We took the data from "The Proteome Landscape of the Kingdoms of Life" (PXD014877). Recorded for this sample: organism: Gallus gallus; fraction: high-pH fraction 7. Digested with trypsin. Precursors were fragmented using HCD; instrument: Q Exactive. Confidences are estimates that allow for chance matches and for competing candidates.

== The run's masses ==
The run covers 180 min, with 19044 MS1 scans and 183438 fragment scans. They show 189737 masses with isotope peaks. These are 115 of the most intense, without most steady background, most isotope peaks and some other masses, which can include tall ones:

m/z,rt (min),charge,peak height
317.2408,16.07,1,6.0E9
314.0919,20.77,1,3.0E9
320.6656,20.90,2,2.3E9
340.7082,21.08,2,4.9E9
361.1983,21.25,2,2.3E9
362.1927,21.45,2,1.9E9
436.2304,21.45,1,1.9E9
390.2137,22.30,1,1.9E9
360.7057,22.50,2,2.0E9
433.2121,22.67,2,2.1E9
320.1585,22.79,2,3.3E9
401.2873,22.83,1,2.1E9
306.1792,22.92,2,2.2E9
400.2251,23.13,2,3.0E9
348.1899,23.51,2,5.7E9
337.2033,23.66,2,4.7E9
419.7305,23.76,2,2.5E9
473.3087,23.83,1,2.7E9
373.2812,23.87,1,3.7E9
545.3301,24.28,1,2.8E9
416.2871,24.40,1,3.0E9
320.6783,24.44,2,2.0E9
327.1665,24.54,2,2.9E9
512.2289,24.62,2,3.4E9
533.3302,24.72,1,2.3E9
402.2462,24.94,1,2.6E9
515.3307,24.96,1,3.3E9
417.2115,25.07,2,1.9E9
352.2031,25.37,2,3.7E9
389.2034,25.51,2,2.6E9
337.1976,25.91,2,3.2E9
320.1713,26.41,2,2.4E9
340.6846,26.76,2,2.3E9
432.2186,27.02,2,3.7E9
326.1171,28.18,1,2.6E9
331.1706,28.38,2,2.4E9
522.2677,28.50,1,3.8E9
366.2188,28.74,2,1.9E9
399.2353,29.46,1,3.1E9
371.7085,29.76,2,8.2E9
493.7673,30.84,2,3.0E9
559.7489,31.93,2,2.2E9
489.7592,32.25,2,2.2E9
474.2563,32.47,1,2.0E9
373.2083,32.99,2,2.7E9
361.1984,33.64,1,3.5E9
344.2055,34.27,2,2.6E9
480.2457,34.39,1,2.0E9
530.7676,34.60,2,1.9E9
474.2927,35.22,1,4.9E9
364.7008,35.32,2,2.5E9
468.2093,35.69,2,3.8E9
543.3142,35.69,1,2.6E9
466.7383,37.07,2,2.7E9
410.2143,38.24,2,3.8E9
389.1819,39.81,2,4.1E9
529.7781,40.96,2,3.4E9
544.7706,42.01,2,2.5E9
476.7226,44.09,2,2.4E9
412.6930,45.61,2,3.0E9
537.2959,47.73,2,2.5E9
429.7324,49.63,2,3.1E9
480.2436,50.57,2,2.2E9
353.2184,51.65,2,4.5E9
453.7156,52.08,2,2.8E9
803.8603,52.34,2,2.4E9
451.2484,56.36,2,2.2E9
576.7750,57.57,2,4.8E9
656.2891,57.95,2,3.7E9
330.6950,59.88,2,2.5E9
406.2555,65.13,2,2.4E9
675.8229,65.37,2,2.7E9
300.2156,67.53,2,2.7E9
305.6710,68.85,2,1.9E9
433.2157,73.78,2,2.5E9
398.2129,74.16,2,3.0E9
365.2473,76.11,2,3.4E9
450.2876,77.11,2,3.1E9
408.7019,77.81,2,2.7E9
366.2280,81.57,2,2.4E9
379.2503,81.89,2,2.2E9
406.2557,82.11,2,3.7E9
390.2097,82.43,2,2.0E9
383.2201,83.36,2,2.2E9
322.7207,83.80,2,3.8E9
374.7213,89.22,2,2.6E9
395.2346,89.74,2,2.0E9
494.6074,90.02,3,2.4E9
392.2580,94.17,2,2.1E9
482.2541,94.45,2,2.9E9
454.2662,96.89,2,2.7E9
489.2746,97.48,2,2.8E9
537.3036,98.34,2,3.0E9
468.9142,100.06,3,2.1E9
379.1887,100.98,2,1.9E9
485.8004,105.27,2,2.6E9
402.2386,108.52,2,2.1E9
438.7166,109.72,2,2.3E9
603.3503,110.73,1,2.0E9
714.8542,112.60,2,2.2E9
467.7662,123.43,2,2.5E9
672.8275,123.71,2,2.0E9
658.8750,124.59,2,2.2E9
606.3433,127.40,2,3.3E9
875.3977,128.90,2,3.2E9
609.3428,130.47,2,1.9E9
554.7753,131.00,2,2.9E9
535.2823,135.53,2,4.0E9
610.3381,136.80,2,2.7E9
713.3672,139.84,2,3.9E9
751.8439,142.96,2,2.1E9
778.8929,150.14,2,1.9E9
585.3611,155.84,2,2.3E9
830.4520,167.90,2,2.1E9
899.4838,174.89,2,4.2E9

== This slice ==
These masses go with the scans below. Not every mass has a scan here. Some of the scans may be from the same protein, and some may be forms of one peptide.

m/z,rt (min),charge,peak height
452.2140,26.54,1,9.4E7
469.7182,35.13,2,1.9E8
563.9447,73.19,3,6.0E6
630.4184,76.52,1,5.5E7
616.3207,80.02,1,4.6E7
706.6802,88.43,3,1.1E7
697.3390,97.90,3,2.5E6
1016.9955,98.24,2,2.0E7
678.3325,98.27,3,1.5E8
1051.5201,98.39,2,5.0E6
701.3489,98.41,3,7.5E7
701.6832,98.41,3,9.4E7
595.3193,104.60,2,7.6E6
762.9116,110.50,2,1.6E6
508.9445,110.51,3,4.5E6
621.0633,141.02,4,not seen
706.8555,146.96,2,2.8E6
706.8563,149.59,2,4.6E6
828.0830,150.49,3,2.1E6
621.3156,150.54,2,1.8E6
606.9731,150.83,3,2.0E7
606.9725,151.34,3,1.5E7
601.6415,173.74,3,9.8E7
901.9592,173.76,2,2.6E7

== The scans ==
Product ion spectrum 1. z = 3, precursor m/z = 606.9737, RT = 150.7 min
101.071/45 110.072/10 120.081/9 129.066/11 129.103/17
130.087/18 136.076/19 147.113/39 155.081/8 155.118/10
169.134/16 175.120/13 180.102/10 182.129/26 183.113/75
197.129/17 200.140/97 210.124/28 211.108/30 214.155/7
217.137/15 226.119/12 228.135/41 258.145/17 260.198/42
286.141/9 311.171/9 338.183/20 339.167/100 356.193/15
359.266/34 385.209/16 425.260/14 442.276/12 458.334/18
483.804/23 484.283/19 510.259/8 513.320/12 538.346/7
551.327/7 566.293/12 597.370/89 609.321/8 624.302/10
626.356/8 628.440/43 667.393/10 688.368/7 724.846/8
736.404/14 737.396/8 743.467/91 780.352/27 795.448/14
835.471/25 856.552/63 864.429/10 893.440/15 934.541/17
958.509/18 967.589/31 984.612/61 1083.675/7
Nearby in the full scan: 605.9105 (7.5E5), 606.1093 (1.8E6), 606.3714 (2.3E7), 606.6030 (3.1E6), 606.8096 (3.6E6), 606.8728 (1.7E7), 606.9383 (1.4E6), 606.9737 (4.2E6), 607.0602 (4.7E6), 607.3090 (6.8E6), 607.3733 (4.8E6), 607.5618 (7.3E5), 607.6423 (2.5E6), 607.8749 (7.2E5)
Interpreted peaks: y1 +R = 175.120; y3 +HL = 425.260; y4 +L = 538.346; y5 +E = 667.393; y6 +Q = 795.448; y7 +Y = 958.509; y11 2+ = 724.846; b3 +SGL = 258.145; Imm-Q = 101.071; Imm-H = 110.072; Imm-Y = 136.076
First choice: SGLLM[+15.9949]EDVYQELHLR
Probability correct: 90%
Likely co-fragmented peptide: QVQIDGLVVLK (2+), giving y1 = 147.113; b2 = 228.135; y2 = 260.198; b3 = 356.193; y3 = 359.266; y4 = 458.334; y6 = 628.440; y7 = 743.467; y8 = 856.552; y9 = 984.612; y10 = 1083.675

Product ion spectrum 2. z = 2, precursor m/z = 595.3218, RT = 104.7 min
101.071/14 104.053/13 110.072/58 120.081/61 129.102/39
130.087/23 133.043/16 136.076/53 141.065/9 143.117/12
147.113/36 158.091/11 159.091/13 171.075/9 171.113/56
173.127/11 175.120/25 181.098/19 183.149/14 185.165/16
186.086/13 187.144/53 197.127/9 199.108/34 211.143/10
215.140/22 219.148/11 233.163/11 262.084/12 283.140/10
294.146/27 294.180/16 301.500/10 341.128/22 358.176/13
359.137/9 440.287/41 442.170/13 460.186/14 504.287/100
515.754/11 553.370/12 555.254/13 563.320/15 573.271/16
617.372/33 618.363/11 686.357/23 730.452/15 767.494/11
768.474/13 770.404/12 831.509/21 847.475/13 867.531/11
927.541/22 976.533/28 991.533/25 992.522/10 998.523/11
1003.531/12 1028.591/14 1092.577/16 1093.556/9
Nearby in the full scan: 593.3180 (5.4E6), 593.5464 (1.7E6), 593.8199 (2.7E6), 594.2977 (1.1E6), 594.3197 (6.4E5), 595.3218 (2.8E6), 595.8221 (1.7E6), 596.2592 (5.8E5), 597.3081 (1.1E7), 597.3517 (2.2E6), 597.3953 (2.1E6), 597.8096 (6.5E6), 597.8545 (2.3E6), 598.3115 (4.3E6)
Interpreted peaks: y1 +K = 147.113; y2 +M[+15.9949] = 294.146; y4 +PL = 504.287; y5 +L = 617.372; y6 +I = 730.452; y7 +T = 831.509; y8 +C[+57.0215] = 991.533; y9 +T = 1092.577; b2 +PT = 199.108; b3 +C[+57.0215] = 359.137; b4 +T = 460.186; b5 +I = 573.271; b6 +L = 686.357; y1-H2O = 129.102; y1-NH3 = 130.087; y4-CH4SO = 440.287; y5-CH4SO = 553.370; b2-H2O = 181.098; b3-H2O = 341.128; b4-H2O = 442.170; b5-H2O = 555.254; a2 = 171.113; prec-CH4SO 2+ = 563.320; Imm-M = 104.053; Imm-C(cam) = 133.043
First choice: PTC[+57.0215]TILPLM[+15.9949]K
Probability correct: 99%

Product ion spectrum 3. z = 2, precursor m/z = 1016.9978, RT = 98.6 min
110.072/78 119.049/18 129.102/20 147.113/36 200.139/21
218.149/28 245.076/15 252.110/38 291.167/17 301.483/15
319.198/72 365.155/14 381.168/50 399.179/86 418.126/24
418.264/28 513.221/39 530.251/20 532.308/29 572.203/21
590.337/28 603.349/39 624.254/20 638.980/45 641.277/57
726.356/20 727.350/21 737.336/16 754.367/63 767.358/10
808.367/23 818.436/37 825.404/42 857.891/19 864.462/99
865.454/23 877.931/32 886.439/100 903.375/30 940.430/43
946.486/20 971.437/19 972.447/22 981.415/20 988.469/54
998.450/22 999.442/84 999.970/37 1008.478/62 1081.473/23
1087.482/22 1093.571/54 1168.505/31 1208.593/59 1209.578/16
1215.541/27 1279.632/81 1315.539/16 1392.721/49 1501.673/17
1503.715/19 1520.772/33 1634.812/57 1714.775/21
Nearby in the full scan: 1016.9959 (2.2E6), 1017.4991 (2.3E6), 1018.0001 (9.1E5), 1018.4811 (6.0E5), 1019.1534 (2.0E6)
Interpreted peaks: y1 +K = 147.113; y2 +A = 218.149; y3 +T = 319.198; y4 +V = 418.264; y5 +N = 532.308; y6 +A = 603.349; y8 +SQ = 818.436; y9 +Q = 946.486; y10 +F = 1093.571; y11 +D = 1208.593; y12 +A = 1279.632; y13 +L = 1392.721; y14 +Q = 1520.772; y15 +N = 1634.812; y16 2+ +H = 886.439; b3 +NFH = 399.179; b4 +N = 513.221; b5 +Q = 641.277; b6 +L = 754.367; b7 +A = 825.404; b8 +D = 940.430; b9 +F = 1087.482; b10 +Q = 1215.541; b13 +SQA = 1501.673; b14 2+ +N = 808.367; b15 +V = 1714.775; b15 2+ = 857.891; y1-H2O = 129.102; y2-H2O = 200.139; y14-NH3 = 1503.715; y16-NH3 2+ = 877.931; b3-H2O = 381.168; b5-NH3 = 624.254; b6-NH3 = 737.336; prec-NH3 2+ = 1008.478; int. HN = 252.110; Imm-H = 110.072
First choice: NFHNQLADFQSQANVTAK
Probability correct: 99%

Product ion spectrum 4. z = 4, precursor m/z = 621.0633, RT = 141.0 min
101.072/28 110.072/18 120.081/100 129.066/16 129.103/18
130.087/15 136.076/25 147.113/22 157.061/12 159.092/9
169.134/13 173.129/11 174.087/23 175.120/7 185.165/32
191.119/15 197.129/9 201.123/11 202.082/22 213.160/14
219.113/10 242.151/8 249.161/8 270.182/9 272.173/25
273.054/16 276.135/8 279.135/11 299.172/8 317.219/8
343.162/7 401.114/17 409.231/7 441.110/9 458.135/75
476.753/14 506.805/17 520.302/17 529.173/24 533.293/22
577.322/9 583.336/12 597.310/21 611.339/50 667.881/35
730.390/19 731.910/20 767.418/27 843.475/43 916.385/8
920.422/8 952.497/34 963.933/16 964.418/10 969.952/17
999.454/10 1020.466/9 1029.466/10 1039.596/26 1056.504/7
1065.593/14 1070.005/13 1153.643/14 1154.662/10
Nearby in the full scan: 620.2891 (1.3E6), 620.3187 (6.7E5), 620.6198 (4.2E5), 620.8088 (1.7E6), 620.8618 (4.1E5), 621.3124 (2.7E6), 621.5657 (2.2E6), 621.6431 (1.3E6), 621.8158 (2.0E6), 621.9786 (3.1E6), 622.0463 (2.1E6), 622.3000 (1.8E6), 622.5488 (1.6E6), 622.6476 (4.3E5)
Interpreted peaks: y1 +K = 147.113; y3 +GL = 317.219; y6 +FHE = 730.390; y7 +L = 843.475; y9 +PV = 1039.596; y9 2+ = 520.302; y10 +N = 1153.643; y10 2+ = 577.322; b2 +NS = 202.082; y1-H2O = 129.103; y1-NH3 = 130.087; y13-NH3 2+ = 731.910; a2 = 174.087; Imm-H = 110.072; Imm-F = 120.081; Imm-Y = 136.076
First choice: NSSAEYHVNNLVNPVLFHEGLK
Probability correct: 90%

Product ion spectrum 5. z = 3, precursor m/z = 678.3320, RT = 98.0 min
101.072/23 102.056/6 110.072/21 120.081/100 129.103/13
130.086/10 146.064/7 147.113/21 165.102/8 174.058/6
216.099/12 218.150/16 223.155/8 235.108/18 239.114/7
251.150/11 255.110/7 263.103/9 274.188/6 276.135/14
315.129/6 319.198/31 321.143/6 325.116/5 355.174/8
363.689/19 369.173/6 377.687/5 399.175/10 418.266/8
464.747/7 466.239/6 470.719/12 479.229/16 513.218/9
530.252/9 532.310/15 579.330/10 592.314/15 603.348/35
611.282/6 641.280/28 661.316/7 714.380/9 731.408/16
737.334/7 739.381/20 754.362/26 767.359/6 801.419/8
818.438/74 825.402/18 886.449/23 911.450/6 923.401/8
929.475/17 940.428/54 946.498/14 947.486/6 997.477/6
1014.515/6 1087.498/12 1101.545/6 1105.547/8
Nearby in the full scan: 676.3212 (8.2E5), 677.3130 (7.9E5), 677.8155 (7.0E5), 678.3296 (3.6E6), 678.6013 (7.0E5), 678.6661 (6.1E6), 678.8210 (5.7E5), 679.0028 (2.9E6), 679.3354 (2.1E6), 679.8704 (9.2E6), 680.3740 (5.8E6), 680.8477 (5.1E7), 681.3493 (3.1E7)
The same neutral mass as scan 3, at another charge. Recurring here: that scan's y2, y3, y4, y5, y6, y8, y9 and y16 2+.
Interpreted peaks: y1 +K = 147.113; y2 +A = 218.150; y3 +T = 319.198; y4 +V = 418.266; y5 +N = 532.310; y6 +A = 603.348; y7 +Q = 731.408; y8 +S = 818.438; y9 +Q = 946.498; y16 2+ = 886.449; b3 +NFH = 399.175; b4 +N = 513.218; b5 +Q = 641.280; b5 2+ = 321.143; b6 +L = 754.362; b6 2+ = 377.687; b7 +A = 825.402; b8 +D = 940.428; b8 2+ = 470.719; b9 +F = 1087.498; y1-H2O = 129.103; y1-NH3 = 130.086; y7-NH3 = 714.380; y8-NH3 = 801.419; y9-NH3 = 929.475; y9-H2O 2+ = 464.747; b6-NH3 = 737.334; b6-NH3 2+ = 369.173; b8-NH3 = 923.401; int. QS = 216.099; int. DF-CO = 235.108; int. DF = 263.103; int. FQ = 276.135; Imm-Q = 101.072; Imm-H = 110.072; Imm-F = 120.081
First choice: NFHNQLADFQSQANVTAK
Probability correct: 99%

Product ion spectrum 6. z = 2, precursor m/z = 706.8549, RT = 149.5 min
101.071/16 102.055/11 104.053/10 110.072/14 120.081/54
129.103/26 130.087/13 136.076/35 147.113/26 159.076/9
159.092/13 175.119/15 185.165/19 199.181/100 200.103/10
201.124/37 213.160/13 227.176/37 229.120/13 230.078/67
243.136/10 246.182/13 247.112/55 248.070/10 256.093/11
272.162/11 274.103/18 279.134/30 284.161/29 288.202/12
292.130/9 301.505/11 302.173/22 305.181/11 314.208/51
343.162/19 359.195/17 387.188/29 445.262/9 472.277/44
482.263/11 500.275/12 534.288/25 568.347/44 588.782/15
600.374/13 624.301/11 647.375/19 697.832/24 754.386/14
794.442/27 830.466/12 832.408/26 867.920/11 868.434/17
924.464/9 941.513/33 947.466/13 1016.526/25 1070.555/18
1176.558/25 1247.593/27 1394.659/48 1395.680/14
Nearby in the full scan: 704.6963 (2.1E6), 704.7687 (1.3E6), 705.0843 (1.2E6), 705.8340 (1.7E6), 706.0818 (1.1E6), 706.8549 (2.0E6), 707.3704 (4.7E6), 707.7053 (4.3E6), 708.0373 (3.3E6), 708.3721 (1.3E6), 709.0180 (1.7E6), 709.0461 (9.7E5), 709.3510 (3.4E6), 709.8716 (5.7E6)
Interpreted peaks: y1 +K = 147.113; y3 +TG = 305.181; y5 +TQ = 534.288; y6 +L = 647.375; y7 +F = 794.442; y8 +F = 941.513; y9 +E = 1070.555; b2 +NN[+0.9840] = 230.078; b3 +L = 343.162; y1-H2O = 129.103; y1-NH3 = 130.087; Imm-Q = 101.071; Imm-E = 102.055; Imm-F = 120.081
First choice: NN[+0.9840]LEFFLTQTGK
Probability correct: 70%
Alternatives: N[+0.9840]NLEFFLTQTGK [30%]

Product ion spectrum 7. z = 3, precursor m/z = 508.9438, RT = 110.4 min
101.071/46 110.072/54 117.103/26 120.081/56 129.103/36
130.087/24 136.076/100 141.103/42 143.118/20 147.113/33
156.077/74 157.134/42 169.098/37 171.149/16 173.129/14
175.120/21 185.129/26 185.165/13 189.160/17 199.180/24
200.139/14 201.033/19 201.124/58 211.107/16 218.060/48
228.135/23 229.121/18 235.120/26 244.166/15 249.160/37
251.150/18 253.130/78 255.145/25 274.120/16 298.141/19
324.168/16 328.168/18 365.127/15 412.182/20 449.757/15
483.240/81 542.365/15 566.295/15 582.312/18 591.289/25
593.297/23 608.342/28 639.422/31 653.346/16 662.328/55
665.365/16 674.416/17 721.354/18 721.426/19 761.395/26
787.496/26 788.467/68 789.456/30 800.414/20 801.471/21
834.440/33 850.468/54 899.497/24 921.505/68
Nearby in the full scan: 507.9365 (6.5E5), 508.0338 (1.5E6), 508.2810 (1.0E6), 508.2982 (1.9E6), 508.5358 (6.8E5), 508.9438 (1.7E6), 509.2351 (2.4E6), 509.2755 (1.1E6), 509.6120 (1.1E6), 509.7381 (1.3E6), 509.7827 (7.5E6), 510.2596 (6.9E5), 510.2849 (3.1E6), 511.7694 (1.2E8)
Interpreted peaks: y1 +H = 156.077; y2 +P = 253.130; y3 +A = 324.168; y5 +EI = 566.295; y6 +V = 665.365; b2 +HI = 251.150; b5 +PEN = 591.289; b6 +A = 662.328; b7 +V = 761.395; y2-H2O = 235.120; Imm-H = 110.072
First choice: HIPENAVVVEIAPH
Probability correct: 99%

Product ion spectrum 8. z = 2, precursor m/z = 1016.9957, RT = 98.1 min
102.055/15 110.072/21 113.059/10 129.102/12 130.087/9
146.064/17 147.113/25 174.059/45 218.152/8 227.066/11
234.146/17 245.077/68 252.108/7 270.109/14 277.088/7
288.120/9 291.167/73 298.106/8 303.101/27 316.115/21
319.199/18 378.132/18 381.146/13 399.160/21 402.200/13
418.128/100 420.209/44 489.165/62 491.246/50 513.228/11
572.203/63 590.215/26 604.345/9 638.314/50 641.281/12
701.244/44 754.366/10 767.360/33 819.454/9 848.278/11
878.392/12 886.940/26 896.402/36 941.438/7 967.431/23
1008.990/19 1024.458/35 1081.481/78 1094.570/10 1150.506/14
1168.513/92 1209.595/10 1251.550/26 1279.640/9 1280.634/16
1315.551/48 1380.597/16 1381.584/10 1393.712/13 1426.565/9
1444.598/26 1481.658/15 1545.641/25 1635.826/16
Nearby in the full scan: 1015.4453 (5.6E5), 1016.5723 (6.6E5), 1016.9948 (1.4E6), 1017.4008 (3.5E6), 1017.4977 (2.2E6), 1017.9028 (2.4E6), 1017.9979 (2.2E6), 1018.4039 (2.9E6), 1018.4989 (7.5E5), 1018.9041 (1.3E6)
The same neutral mass as scan 5, at another charge and at about the same time. The peaks in common include scan 5's b4, b5, b6, y1, y2 and y3.
Interpreted peaks: y1 +K = 147.113; y2 +A = 218.152; y3 +T = 319.199; y12 = 1279.640; b4 = 513.228; b5 +Q = 641.281; b6 +L = 754.366; y1-H2O = 129.102; y1-NH3 = 130.087; Imm-H = 110.072
First choice: NFHNQLADFQSQANVTAK
Probability correct: 90%

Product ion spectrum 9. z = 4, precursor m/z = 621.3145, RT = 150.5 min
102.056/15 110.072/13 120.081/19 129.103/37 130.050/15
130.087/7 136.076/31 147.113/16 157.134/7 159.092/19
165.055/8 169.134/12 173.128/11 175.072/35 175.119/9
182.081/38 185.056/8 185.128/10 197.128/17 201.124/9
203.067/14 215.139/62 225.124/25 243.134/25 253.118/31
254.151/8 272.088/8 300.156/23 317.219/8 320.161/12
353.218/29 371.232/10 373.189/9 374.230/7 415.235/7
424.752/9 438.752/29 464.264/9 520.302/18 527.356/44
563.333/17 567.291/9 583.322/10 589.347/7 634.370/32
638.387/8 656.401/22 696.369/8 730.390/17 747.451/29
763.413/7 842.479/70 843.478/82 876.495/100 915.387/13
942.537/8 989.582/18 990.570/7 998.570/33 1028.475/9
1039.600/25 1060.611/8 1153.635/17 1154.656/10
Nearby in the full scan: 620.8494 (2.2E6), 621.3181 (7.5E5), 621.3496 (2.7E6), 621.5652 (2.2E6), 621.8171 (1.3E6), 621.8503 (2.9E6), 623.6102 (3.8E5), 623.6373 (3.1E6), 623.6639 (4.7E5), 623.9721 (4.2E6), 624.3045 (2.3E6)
Against scan 4, this peptide measures about 1.00 Da heavier. Shared peaks include that scan's y1, y3, y6, y7, y9, y9 2+ and y10.
Interpreted peaks: y1 +K = 147.113; y3 +GL = 317.219; y5 +HE = 583.322; y6 +F = 730.390; y7 +L = 843.478; y8 +V = 942.537; y9 +P = 1039.600; y9 2+ = 520.302; y10 +N = 1153.635; b2 +N[+0.9840]S = 203.067; y1-H2O = 129.103; y1-NH3 = 130.087; b2-H2O = 185.056; b3-H2O = 272.088; a2 = 175.072; int. EGL = 300.156; Imm-E = 102.056; Imm-H = 110.072; Imm-F = 120.081; Imm-Y = 136.076
First choice: N[+0.9840]SSAEYHVNNLVNPVLFHEGLK
Probability correct: 85%

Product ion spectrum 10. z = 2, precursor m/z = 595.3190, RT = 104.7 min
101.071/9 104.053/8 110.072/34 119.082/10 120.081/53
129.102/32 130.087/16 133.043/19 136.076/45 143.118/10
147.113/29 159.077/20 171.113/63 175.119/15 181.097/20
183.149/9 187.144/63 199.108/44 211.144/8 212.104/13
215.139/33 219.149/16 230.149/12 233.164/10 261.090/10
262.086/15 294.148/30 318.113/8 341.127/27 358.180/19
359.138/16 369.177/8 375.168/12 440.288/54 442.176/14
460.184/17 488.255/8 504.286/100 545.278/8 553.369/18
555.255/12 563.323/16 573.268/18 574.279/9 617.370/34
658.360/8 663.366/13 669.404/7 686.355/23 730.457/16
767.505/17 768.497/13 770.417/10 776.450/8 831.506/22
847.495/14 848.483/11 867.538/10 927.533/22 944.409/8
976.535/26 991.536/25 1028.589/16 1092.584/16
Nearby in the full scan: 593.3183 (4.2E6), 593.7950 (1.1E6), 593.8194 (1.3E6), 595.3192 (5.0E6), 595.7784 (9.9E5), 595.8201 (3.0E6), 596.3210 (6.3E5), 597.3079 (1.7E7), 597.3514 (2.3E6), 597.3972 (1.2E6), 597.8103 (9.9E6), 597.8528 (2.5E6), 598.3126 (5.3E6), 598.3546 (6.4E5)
Same precursor as scan 2 and at about the same time. Recurring here: scan 2's y1, y2, y4, y5, y6, y7, y8 and y9.
Interpreted peaks: y1 +K = 147.113; y2 +M[+15.9949] = 294.148; y4 +PL = 504.286; y5 +L = 617.370; y6 +I = 730.457; y7 +T = 831.506; y8 +C[+57.0215] = 991.536; y9 +T = 1092.584; b2 +PT = 199.108; b3 +C[+57.0215] = 359.138; b4 +T = 460.184; b5 +I = 573.268; b6 +L = 686.355; y1-H2O = 129.102; y1-NH3 = 130.087; y2-CH4SO = 230.149; y4-CH4SO = 440.288; y5-CH4SO = 553.369; y7-CH4SO = 767.505; y8-CH4SO = 927.533; y9-CH4SO = 1028.589; b2-H2O = 181.097; b3-H2O = 341.127; b4-H2O = 442.176; b5-H2O = 555.255; a2 = 171.113; a5 = 545.278; a6 = 658.360; prec-CH4SO 2+ = 563.323; int. LP-CO = 183.149; int. TI-CO = 187.144; int. LP = 211.144; int. TI = 215.139; int. TC[+57.0215] = 262.086; int. PLM[+15.9949] = 358.180; int. C[+57.0215]TI = 375.168; int. C[+57.0215]TIL = 488.255; Imm-M = 104.053; Imm-C(cam) = 133.043
First choice: PTC[+57.0215]TILPLM[+15.9949]K
Probability correct: 99%

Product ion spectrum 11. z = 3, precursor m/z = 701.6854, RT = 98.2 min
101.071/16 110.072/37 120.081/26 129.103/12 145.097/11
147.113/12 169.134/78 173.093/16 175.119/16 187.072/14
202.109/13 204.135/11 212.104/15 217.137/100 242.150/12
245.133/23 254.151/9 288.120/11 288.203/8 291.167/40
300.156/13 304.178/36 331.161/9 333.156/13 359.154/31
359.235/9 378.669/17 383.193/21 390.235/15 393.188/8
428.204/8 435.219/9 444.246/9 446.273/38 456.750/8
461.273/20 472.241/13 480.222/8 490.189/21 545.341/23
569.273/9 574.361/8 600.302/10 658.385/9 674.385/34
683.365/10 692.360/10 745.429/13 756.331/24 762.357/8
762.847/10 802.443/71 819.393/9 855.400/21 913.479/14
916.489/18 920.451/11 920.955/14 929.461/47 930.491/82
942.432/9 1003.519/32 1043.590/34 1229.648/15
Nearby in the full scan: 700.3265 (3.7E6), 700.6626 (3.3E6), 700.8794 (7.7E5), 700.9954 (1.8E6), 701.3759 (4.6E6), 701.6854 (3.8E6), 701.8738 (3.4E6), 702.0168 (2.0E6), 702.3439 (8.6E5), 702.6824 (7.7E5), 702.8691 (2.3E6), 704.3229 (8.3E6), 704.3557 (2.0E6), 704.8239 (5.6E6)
Interpreted peaks: y1 +K = 147.113; y2 +G = 204.135; y3 +S = 291.167; y4 +V = 390.235; y5 +A = 461.273; y6 +L = 574.361; y8 +GN = 745.429; y10 +GN = 916.489; y11 +S = 1003.519; y19 2+ = 929.461; b2 +IM = 245.133; y1-H2O = 129.103; y5-NH3 = 444.246; y19-H2O 2+ = 920.451; y19-NH3 2+ = 920.955; b15-NH3 2+ = 756.331; a2 = 217.137; int. PASH = 393.188; int. PASHS = 480.222; Imm-H = 110.072; Imm-F = 120.081
First choice: IMPASHSFEVSGNGNLAVSGK with an M+1 precursor
Probability correct: 98%

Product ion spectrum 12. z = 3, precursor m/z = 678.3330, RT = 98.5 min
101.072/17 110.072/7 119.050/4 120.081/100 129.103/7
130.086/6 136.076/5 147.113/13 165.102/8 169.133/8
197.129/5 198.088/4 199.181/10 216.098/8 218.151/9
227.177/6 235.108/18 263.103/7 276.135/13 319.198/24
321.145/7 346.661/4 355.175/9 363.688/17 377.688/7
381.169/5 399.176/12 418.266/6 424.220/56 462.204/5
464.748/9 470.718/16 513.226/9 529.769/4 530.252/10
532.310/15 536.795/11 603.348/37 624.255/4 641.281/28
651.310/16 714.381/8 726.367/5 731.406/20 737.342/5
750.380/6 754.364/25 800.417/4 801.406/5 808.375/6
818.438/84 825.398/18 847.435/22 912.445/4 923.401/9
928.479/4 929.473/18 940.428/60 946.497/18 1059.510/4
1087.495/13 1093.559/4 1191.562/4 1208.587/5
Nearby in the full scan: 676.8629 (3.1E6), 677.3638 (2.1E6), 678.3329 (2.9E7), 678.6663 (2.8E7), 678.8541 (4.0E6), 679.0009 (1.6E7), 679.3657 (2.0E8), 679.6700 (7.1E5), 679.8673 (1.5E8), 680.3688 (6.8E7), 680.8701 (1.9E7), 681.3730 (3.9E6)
The same neutral mass as scan 8, at another charge and at about the same time. Shared peaks include scan 8's b4, b5, b6, y1, y2 and y3.
Interpreted peaks: y1 +K = 147.113; y2 +A = 218.151; y3 +T = 319.198; y4 +V = 418.266; y5 +N = 532.310; y6 +A = 603.348; y7 +Q = 731.406; y8 +S = 818.438; y9 +Q = 946.497; y10 +F = 1093.559; y11 +D = 1208.587; b3 +NFH = 399.176; b4 +N = 513.226; b5 +Q = 641.281; b5 2+ = 321.145; b6 +L = 754.364; b6 2+ = 377.688; b7 +A = 825.398; b8 +D = 940.428; b8 2+ = 470.718; b9 +F = 1087.495; b14 2+ = 808.375; y1-H2O = 129.103; y1-NH3 = 130.086; y7-NH3 = 714.381; y8-NH3 = 801.406; y9-H2O = 928.479; y9-NH3 = 929.473; y9-H2O 2+ = 464.748; y11-NH3 = 1191.562; b3-H2O = 381.169; b5-NH3 = 624.255; b6-NH3 = 737.342; b8-NH3 = 923.401; b8-NH3 2+ = 462.204; a6 = 726.367; int. QS-H2O = 198.088; int. QS = 216.098; int. DF-CO = 235.108; int. DF = 263.103; int. FQ = 276.135; Imm-Q = 101.072; Imm-H = 110.072; Imm-F = 120.081
First choice: NFHNQLADFQSQANVTAK
Probability correct: 99%

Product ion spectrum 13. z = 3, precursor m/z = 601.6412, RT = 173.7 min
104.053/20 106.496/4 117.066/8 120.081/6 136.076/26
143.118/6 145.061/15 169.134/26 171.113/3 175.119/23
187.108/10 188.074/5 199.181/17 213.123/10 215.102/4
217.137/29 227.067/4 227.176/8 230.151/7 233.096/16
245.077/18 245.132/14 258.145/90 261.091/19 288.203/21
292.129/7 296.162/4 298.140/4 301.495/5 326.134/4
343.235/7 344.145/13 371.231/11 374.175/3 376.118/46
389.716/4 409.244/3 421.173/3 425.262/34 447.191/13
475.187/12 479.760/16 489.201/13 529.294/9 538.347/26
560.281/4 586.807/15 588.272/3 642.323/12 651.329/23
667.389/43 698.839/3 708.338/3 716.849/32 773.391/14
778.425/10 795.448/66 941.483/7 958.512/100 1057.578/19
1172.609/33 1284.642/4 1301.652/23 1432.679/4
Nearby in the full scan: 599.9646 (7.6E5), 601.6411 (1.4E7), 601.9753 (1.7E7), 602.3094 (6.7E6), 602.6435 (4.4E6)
Against scan 1, this peptide measures about 16.00 Da lighter. Recurring here: that scan's b3, y1, y3, y4, y5, y6 and y7. Moved by the same mass, divided by the ion's charge: scan 1's y11 2+ to 716.849.
Interpreted peaks: y1 +R = 175.119; y2 +L = 288.203; y3 +H = 425.262; y4 +L = 538.347; y5 +E = 667.389; y6 +Q = 795.448; y7 +Y = 958.512; y7 2+ = 479.760; y8 +V = 1057.578; y8 2+ = 529.294; y9 +D = 1172.609; y9 2+ = 586.807; y10 +E = 1301.652; y10 2+ = 651.329; y11 +M = 1432.679; y11 2+ = 716.849; y12 2+ +L = 773.391; b2 +SG = 145.061; b3 +L = 258.145; b4 +L = 371.231; y6-NH3 = 778.425; y6-NH3 2+ = 389.716; y7-NH3 = 941.483; y10-H2O 2+ = 642.323; y11-NH3 2+ = 708.338; a2 = 117.066; a3 = 230.151; a4 = 343.235; int. GL-CO = 143.118; int. GL = 171.113; int. DV-CO = 187.108; int. LL-CO = 199.181; int. DV = 215.102; int. LM-CO = 217.137; int. ED-H2O = 227.067; int. LL = 227.176; int. ME-CO = 233.096; int. ED = 245.077; int. LM = 245.132; int. ME = 261.091; int. YQ = 292.129; int. EDV-H2O = 326.134; int. EDV = 344.145; int. LME = 374.175; int. MED = 376.118; int. YQE = 421.173; int. MEDV = 475.187; int. LMED = 489.201; Imm-M = 104.053; Imm-Y = 136.076
First choice: SGLLMEDVYQELHLR
Probability correct: 99%

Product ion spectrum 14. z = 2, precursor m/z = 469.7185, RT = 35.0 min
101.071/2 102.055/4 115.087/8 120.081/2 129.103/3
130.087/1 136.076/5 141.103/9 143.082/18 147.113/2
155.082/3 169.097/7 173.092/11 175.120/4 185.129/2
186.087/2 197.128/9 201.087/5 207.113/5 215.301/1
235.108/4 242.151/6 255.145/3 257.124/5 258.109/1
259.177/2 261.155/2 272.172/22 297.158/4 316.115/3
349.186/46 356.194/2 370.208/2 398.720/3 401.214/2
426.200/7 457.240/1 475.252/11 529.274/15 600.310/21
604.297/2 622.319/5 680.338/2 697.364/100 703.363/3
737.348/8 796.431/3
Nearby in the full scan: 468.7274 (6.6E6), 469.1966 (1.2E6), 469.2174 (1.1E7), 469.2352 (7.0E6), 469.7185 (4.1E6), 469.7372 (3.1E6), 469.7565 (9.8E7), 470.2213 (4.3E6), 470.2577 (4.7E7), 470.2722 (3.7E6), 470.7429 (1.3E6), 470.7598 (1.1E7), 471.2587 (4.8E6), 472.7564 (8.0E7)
Interpreted peaks: y1 +K = 147.113; y5 = 475.252; y6 +F = 622.319; y7 +D = 737.348; b2 +AE = 201.087; b3 +D = 316.115; y1-H2O = 129.103; y1-NH3 = 130.087; y5-H2O = 457.240; a2 = 173.092; Imm-E = 102.055; Imm-F = 120.081
First choice: AEDFPSGSK with an M+1 precursor
Probability correct: 75%

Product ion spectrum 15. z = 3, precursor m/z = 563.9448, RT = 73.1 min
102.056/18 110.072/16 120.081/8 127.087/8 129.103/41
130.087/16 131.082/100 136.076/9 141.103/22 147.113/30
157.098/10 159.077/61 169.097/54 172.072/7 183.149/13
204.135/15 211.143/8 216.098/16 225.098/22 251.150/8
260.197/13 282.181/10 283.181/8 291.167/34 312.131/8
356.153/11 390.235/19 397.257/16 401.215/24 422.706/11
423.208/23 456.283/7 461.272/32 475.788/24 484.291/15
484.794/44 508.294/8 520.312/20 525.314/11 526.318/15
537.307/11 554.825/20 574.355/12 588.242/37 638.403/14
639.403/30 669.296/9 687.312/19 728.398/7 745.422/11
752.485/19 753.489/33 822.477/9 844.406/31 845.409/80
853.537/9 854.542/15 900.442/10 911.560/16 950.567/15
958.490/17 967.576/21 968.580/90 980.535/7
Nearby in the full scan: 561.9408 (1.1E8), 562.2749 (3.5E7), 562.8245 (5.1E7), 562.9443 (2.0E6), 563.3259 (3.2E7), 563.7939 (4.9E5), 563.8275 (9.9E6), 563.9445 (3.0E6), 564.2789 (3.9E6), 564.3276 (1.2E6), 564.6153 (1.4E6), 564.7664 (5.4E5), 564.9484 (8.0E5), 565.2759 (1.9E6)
Interpreted peaks: y1 +K = 147.113; y2 +G = 204.135; y3 +S = 291.167; y4 +V = 390.235; y5 +A = 461.272; y6 +L = 574.355; y8 +GN = 745.422; b2 +SH = 225.098; b3 +S = 312.131; b5 +FE = 588.242; b6 +V = 687.312; y1-H2O = 129.103; y1-NH3 = 130.087; y8-NH3 = 728.398; b6-H2O = 669.296; prec 2+ = 845.409; Imm-E = 102.056; Imm-H = 110.072; Imm-F = 120.081
First choice: SHSFEVSGNGNLAVSGK
Probability correct: 99%

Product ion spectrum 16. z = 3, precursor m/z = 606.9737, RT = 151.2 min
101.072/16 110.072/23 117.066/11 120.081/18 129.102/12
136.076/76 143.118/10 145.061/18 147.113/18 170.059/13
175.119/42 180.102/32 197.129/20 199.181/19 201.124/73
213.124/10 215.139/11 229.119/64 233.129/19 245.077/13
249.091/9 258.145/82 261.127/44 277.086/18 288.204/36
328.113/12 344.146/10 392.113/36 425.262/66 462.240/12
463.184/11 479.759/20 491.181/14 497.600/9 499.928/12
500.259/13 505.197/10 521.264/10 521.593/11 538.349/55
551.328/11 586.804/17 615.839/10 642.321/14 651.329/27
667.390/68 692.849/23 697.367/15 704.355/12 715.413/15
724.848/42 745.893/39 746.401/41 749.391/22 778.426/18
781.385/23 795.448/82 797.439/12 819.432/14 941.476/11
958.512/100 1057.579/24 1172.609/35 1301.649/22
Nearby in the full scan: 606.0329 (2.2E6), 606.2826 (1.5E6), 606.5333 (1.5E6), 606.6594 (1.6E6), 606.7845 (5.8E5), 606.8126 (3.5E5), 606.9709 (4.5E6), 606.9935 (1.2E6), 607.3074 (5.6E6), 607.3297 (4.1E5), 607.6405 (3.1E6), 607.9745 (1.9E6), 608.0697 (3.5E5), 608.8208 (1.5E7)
The same precursor as scan 1. Recurring here: that scan's b3, y1, y3, y4, y5, y6, y7 and y11 2+.
Interpreted peaks: y1 +R = 175.119; y2 +L = 288.204; y3 +H = 425.262; y4 +L = 538.349; y5 +E = 667.390; y6 +Q = 795.448; y7 +Y = 958.512; y7 2+ = 479.759; y8 +V = 1057.579; y9 +D = 1172.609; y9 2+ = 586.804; y10 +E = 1301.649; y10 2+ = 651.329; y11 2+ +M[+15.9949] = 724.848; y12 2+ +L = 781.385; y12 3+ = 521.264; b2 +SG = 145.061; b3 +L = 258.145; y6-NH3 = 778.426; y7-NH3 = 941.476; y10-H2O 2+ = 642.321; y11-CH4SO 2+ = 692.849; y12-CH4SO 2+ = 749.391; b5-H2O = 500.259; a2 = 117.066; int. ED = 245.077; int. M[+15.9949]E-CO = 249.091; int. LM[+15.9949] = 261.127; int. M[+15.9949]E = 277.086; int. EDV = 344.146; int. M[+15.9949]ED = 392.113; int. M[+15.9949]EDV = 491.181; int. LM[+15.9949]ED = 505.197; Imm-Q = 101.072; Imm-H = 110.072; Imm-Y = 136.076
First choice: SGLLM[+15.9949]EDVYQELHLR
Probability correct: 99%

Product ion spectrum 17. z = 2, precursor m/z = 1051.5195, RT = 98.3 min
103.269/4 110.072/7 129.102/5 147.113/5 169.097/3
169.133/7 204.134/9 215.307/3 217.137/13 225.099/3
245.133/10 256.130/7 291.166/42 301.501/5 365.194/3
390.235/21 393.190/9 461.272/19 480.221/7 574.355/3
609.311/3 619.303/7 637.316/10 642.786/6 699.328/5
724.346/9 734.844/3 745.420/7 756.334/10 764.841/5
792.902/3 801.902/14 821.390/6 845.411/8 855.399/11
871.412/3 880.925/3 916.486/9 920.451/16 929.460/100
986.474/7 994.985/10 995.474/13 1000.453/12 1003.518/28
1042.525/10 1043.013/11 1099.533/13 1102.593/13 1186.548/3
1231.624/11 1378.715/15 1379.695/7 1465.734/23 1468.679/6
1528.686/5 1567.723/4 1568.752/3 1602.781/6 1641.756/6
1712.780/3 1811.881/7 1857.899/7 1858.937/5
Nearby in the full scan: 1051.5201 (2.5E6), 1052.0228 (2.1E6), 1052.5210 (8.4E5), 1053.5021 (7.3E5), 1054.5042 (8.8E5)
Against scan 15, this peptide measures about 412.21 Da heavier. Recurring here: scan 15's y1, y2, y3, y4, y5, y6 and y8. Shifted by that mass: scan 15's b2 to 637.316 (b6 here), b3 to 724.346 (b7 here), b5 to 1000.453 (b9 here), b6 to 1099.533 (b10 here).
Interpreted peaks: y1 +K = 147.113; y2 +G = 204.134; y3 +S = 291.166; y4 +V = 390.235; y5 +A = 461.272; y6 +L = 574.355; y8 +GN = 745.420; y10 +GN = 916.486; y11 +S = 1003.518; y12 +V = 1102.593; y13 +E = 1231.624; y14 +F = 1378.715; y15 +S = 1465.734; y16 +H = 1602.781; y16 2+ = 801.902; y17 2+ +S = 845.411; y18 2+ +A = 880.925; y19 +P = 1857.899; y19 2+ = 929.460; y20 2+ +M = 994.985; b2 +IM = 245.133; b6 = 637.316; b7 +S = 724.346; b8 +F = 871.412; b9 +E = 1000.453; b10 +V = 1099.533; b11 +S = 1186.548; b15 = 1528.686; b15 2+ = 764.841; b16 +L = 1641.756; b16 2+ = 821.390; b17 +A = 1712.780; b18 +V = 1811.881; y1-H2O = 129.102; y11-NH3 = 986.474; y16-H2O 2+ = 792.902; y19-H2O 2+ = 920.451; b6-H2O = 619.303; b15-NH3 2+ = 756.334; a2 = 217.137; prec-H2O 2+ = 1042.525; prec-NH3 2+ = 1043.013; int. PA = 169.097; int. SH = 225.099; int. PAS = 256.130; int. PASH = 393.190; int. PASHS = 480.221; Imm-H = 110.072
First choice: IMPASHSFEVSGNGNLAVSGK
Probability correct: 99%

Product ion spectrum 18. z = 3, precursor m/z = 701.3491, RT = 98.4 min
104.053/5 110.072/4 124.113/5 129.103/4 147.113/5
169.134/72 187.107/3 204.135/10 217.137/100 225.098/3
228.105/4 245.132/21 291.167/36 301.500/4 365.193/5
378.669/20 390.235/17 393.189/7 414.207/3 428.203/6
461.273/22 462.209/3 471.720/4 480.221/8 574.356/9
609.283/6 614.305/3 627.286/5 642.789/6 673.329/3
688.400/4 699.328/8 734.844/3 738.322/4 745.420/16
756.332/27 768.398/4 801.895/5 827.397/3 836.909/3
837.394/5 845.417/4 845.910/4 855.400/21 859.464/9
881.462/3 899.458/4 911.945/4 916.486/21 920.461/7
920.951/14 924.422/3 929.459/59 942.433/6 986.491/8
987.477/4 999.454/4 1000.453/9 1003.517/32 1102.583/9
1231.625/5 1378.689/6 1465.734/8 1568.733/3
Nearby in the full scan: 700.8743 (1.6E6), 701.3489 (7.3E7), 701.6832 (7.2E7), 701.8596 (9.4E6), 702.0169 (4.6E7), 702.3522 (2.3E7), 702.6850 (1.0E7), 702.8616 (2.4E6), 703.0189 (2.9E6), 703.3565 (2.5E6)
Same neutral mass as scan 17, at another charge and at about the same time. Shared peaks include scan 17's y11, y12, y13, y14, y15, y16 2+, y17 2+ and y19 2+.
Interpreted peaks: y1 +K = 147.113; y2 +G = 204.135; y3 +S = 291.167; y4 +V = 390.235; y5 +A = 461.273; y6 +L = 574.356; y7 +N = 688.400; y8 +G = 745.420; y9 +N = 859.464; y10 +G = 916.486; y11 +S = 1003.517; y12 +V = 1102.583; y13 +E = 1231.625; y14 +F = 1378.689; y15 +S = 1465.734; y16 2+ +H = 801.895; y17 2+ +S = 845.417; y19 2+ +PA = 929.459; b2 +IM = 245.132; b9 = 1000.453; y1-H2O = 129.103; y2-NH3 = 187.107; y10-NH3 = 899.458; y11-NH3 = 986.491; y19-H2O 2+ = 920.461; y19-NH3 2+ = 920.951; b15-NH3 2+ = 756.332; a2 = 217.137; int. SH = 225.098; int. PASH = 393.189; int. PASHS = 480.221; int. PASHSF = 627.286; Imm-M = 104.053; Imm-H = 110.072
First choice: IMPASHSFEVSGNGNLAVSGK
Probability correct: 99%

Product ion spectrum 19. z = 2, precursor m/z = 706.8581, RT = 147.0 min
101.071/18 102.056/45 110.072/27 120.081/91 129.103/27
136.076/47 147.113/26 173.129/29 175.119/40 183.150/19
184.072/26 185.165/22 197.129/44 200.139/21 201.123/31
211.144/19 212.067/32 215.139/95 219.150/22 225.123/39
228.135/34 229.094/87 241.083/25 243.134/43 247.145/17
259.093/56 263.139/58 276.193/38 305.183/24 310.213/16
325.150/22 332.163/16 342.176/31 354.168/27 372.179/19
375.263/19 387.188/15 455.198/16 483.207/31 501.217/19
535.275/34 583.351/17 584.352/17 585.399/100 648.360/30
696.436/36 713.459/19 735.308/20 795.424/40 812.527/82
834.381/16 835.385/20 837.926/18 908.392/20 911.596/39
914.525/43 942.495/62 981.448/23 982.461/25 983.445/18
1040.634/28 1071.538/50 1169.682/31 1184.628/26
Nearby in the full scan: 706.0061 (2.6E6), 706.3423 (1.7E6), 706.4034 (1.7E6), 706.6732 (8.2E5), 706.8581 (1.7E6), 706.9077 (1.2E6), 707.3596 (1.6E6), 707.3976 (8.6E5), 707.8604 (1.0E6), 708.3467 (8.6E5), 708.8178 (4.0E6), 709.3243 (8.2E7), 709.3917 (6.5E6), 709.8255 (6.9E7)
Interpreted peaks: y1 +K = 147.113; y3 +TG = 305.183; y5 +TQ[+0.9840] = 535.275; y6 +L = 648.360; y7 +F = 795.424; y8 +F = 942.495; y9 +E = 1071.538; y10 +L = 1184.628; b2 +NN = 229.094; b3 +L = 342.176; y1-H2O = 129.103; b2-NH3 = 212.067; b3-NH3 = 325.150; Imm-E = 102.056; Imm-F = 120.081
First choice: NNLEFFLTQ[+0.9840]TGK
Probability correct: 98%

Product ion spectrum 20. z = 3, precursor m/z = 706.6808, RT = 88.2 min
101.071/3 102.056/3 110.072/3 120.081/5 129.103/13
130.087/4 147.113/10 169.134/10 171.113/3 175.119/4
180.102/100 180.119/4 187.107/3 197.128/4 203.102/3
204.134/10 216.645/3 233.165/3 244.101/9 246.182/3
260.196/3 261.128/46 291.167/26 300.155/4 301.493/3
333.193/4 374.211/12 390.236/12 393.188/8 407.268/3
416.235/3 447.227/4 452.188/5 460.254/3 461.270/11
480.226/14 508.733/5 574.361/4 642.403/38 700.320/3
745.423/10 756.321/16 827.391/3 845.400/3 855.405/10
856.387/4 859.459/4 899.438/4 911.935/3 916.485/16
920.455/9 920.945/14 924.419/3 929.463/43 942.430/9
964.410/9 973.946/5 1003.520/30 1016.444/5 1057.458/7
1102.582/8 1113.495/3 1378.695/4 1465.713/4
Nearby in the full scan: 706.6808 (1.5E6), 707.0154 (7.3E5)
Compared with scan 18, the neutral mass is about 16.00 Da heavier. Shared peaks include that scan's y9, y10, y11, y12, y14, y15, y17 2+ and y19 2+. Shifted by that mass: scan 18's b2 to 261.128, b9 to 1016.444.
Interpreted peaks: y1 +K = 147.113; y2 +G = 204.134; y3 +S = 291.167; y4 +V = 390.236; y5 +A = 461.270; y6 +L = 574.361; y8 +GN = 745.423; y9 +N = 859.459; y10 +G = 916.485; y11 +S = 1003.520; y12 +V = 1102.582; y14 +FE = 1378.695; y15 +S = 1465.713; y17 2+ +SH = 845.400; y19 2+ +PA = 929.463; b2 +IM[+15.9949] = 261.128; b9 = 1016.444; b9 2+ = 508.733; y1-H2O = 129.103; y1-NH3 = 130.087; y2-NH3 = 187.107; y19-H2O 2+ = 920.455; y19-NH3 2+ = 920.945; b2-CH4SO = 197.128; b17-NH3 2+ = 856.387; int. AV = 171.113; int. PASH = 393.188; Imm-E = 102.056; Imm-H = 110.072; Imm-F = 120.081
First choice: IM[+15.9949]PASHSFEVSGNGNLAVSGK
Probability correct: 99%

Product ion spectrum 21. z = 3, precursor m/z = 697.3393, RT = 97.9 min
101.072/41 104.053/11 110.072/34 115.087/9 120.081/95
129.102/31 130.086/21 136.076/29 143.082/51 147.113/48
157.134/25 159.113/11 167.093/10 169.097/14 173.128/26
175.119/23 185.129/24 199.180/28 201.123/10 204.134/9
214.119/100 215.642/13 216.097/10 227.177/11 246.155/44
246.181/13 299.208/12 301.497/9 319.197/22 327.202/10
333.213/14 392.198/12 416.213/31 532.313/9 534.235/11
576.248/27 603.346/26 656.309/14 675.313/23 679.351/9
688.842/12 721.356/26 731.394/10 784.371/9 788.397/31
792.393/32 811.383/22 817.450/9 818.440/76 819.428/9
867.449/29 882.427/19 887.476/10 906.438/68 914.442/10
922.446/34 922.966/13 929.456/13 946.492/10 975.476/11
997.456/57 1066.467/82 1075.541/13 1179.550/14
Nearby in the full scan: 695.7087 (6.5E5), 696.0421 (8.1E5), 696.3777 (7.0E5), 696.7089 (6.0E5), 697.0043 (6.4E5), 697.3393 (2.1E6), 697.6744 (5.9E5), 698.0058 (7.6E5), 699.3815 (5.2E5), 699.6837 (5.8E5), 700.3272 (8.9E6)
Compared with scan 3, the neutral mass is about 57.02 Da heavier. The peaks in common include scan 3's y1, y3, y5, y6, y8 and y9. Shifted by that mass: that scan's b6 to 811.383, b7 to 882.427, b8 to 997.456.
Interpreted peaks: y1 +K = 147.113; y3 +TA = 319.197; y5 +NV = 532.313; y6 +A = 603.346; y7 +Q = 731.394; y8 +S = 818.440; y9 +Q = 946.492; b6 = 811.383; b7 +A = 882.427; b8 +D = 997.456; y1-H2O = 129.102; y1-NH3 = 130.086; y2-NH3 = 201.123; y9-NH3 = 929.456; y10-H2O = 1075.541; y16-NH3 2+ = 906.438; Imm-Q = 101.072; Imm-H = 110.072; Imm-F = 120.081
First choice: NFH[+57.0215]NQLADFQSQANVTAK
Probability correct: 60%
Alternatives: [+57.0215]-NFHNQLADFQSQANVTAK [10%]

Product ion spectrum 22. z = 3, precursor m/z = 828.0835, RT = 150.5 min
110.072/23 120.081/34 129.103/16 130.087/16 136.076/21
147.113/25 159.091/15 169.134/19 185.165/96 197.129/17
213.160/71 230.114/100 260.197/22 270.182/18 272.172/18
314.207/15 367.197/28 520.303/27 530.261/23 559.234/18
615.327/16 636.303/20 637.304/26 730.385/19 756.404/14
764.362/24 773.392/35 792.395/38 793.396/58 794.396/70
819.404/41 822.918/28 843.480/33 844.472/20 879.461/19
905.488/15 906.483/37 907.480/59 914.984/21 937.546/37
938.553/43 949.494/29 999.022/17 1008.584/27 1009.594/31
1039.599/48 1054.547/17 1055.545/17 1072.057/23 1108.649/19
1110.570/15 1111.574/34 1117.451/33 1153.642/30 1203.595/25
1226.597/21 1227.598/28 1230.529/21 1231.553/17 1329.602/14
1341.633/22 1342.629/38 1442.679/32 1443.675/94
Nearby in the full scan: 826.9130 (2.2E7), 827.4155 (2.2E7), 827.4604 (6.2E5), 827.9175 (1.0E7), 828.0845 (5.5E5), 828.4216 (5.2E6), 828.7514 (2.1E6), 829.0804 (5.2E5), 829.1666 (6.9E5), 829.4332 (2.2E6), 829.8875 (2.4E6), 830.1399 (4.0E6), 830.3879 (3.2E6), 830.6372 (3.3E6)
Interpreted peaks: y1 +K = 147.113; y2 +L = 260.197; y6 = 730.385; y7 +L = 843.480; y9 +PV = 1039.599; y9 2+ = 520.303; y10 +N = 1153.642; b10 = 1117.451; b10 2+ = 559.234; b11 +L = 1230.529; b12 +V = 1329.602; b13 +N = 1443.675; y1-H2O = 129.103; y1-NH3 = 130.087; y16-NH3 2+ = 907.480; Imm-H = 110.072; Imm-F = 120.081; Imm-Y = 136.076
First choice: NSSAEYHVNN[+0.9840]LVNPVLFHEGLK
Probability correct: 40%
Alternatives: N[+0.9840]SSAEYHVNNLVNPVLFHEGLK [35%]; NSSAEYHVN[+0.9840]NLVNPVLFHEGLK [15%]

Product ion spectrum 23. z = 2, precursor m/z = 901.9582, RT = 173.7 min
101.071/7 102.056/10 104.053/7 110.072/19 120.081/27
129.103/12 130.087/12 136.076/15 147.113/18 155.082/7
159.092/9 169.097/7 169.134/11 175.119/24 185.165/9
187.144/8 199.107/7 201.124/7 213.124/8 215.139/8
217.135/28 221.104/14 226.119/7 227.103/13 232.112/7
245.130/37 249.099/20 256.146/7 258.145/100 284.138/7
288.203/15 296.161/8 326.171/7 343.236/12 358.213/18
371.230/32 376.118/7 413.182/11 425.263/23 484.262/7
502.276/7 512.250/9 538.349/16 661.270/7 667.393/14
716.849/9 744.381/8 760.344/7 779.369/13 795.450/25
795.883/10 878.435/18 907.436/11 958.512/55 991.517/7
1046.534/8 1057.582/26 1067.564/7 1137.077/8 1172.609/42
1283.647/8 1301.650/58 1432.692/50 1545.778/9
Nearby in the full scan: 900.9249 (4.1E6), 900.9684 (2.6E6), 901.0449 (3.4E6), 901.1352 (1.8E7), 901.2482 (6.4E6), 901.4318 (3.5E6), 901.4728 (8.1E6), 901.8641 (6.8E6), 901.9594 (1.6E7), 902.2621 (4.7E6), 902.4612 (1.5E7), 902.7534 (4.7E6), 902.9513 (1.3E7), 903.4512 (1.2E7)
The same neutral mass as scan 13, in a different charge state and at about the same time. The peaks in common include that scan's y5, y6, y7, y8, y9, y10, y11 and y11 2+.
Interpreted peaks: y1 +R = 175.119; y2 +L = 288.203; y3 +H = 425.263; y4 +L = 538.349; y5 +E = 667.393; y6 +Q = 795.450; y7 +Y = 958.512; y8 +V = 1057.582; y9 +D = 1172.609; y10 +E = 1301.650; y11 +M = 1432.692; y11 2+ = 716.849; y12 +L = 1545.778; b3 +SGL = 258.145; b4 +L = 371.230; b5 +M = 502.276; y10-H2O = 1283.647; b5-H2O = 484.262; a4 = 343.236; int. MED = 376.118; Imm-Q = 101.071; Imm-E = 102.056; Imm-M = 104.053; Imm-H = 110.072; Imm-Y = 136.076
First choice: SGLLMEDVYQELHLR
Probability correct: 99%

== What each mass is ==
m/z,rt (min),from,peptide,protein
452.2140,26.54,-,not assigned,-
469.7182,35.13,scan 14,AEDFPSGSK with an M+1 precursor (uncertain),"FASN, if the peptide is right"
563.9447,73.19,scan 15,SHSFEVSGNGNLAVSGK,FASN
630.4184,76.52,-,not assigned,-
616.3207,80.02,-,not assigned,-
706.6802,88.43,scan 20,IM[+15.9949]PASHSFEVSGNGNLAVSGK,FASN
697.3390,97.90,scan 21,NFH[+57.0215]NQLADFQSQANVTAK (uncertain),"FASN, if the peptide is right"
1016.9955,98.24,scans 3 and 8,NFHNQLADFQSQANVTAK,FASN
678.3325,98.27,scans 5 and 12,NFHNQLADFQSQANVTAK,FASN
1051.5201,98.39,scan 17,IMPASHSFEVSGNGNLAVSGK,FASN
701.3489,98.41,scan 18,IMPASHSFEVSGNGNLAVSGK,FASN
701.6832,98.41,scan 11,IMPASHSFEVSGNGNLAVSGK with an M+1 precursor,FASN
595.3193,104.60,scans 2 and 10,PTC[+57.0215]TILPLM[+15.9949]K,FASN
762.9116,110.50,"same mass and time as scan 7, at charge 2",HIPENAVVVEIAPH,FASN
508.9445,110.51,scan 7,HIPENAVVVEIAPH,FASN
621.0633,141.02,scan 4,NSSAEYHVNNLVNPVLFHEGLK,FASN
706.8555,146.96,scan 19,NNLEFFLTQ[+0.9840]TGK,FASN
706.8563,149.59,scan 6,NN[+0.9840]LEFFLTQTGK (site uncertain),FASN
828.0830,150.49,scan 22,NSSAEYHVNN[+0.9840]LVNPVLFHEGLK (site uncertain),FASN
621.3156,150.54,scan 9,N[+0.9840]SSAEYHVNNLVNPVLFHEGLK,FASN
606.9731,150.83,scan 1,SGLLM[+15.9949]EDVYQELHLR,FASN
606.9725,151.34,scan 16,SGLLM[+15.9949]EDVYQELHLR,FASN
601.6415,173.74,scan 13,SGLLMEDVYQELHLR,FASN
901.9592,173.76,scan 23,SGLLMEDVYQELHLR,FASN

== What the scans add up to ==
- Scans 1, 2, 3, 4, 5, 6, 7, 8, 9, 10, 11, 12, 13, 15, 16, 17, 18, 19, 20, 22 and 23: 8 peptides of Fatty acid synthase (FASN, P12276). These scans cover residues 728-763, 776-785, 790-801, 937-957 and 968-1000 of its 2512 residues. Scans 14 and 21 may belong here too.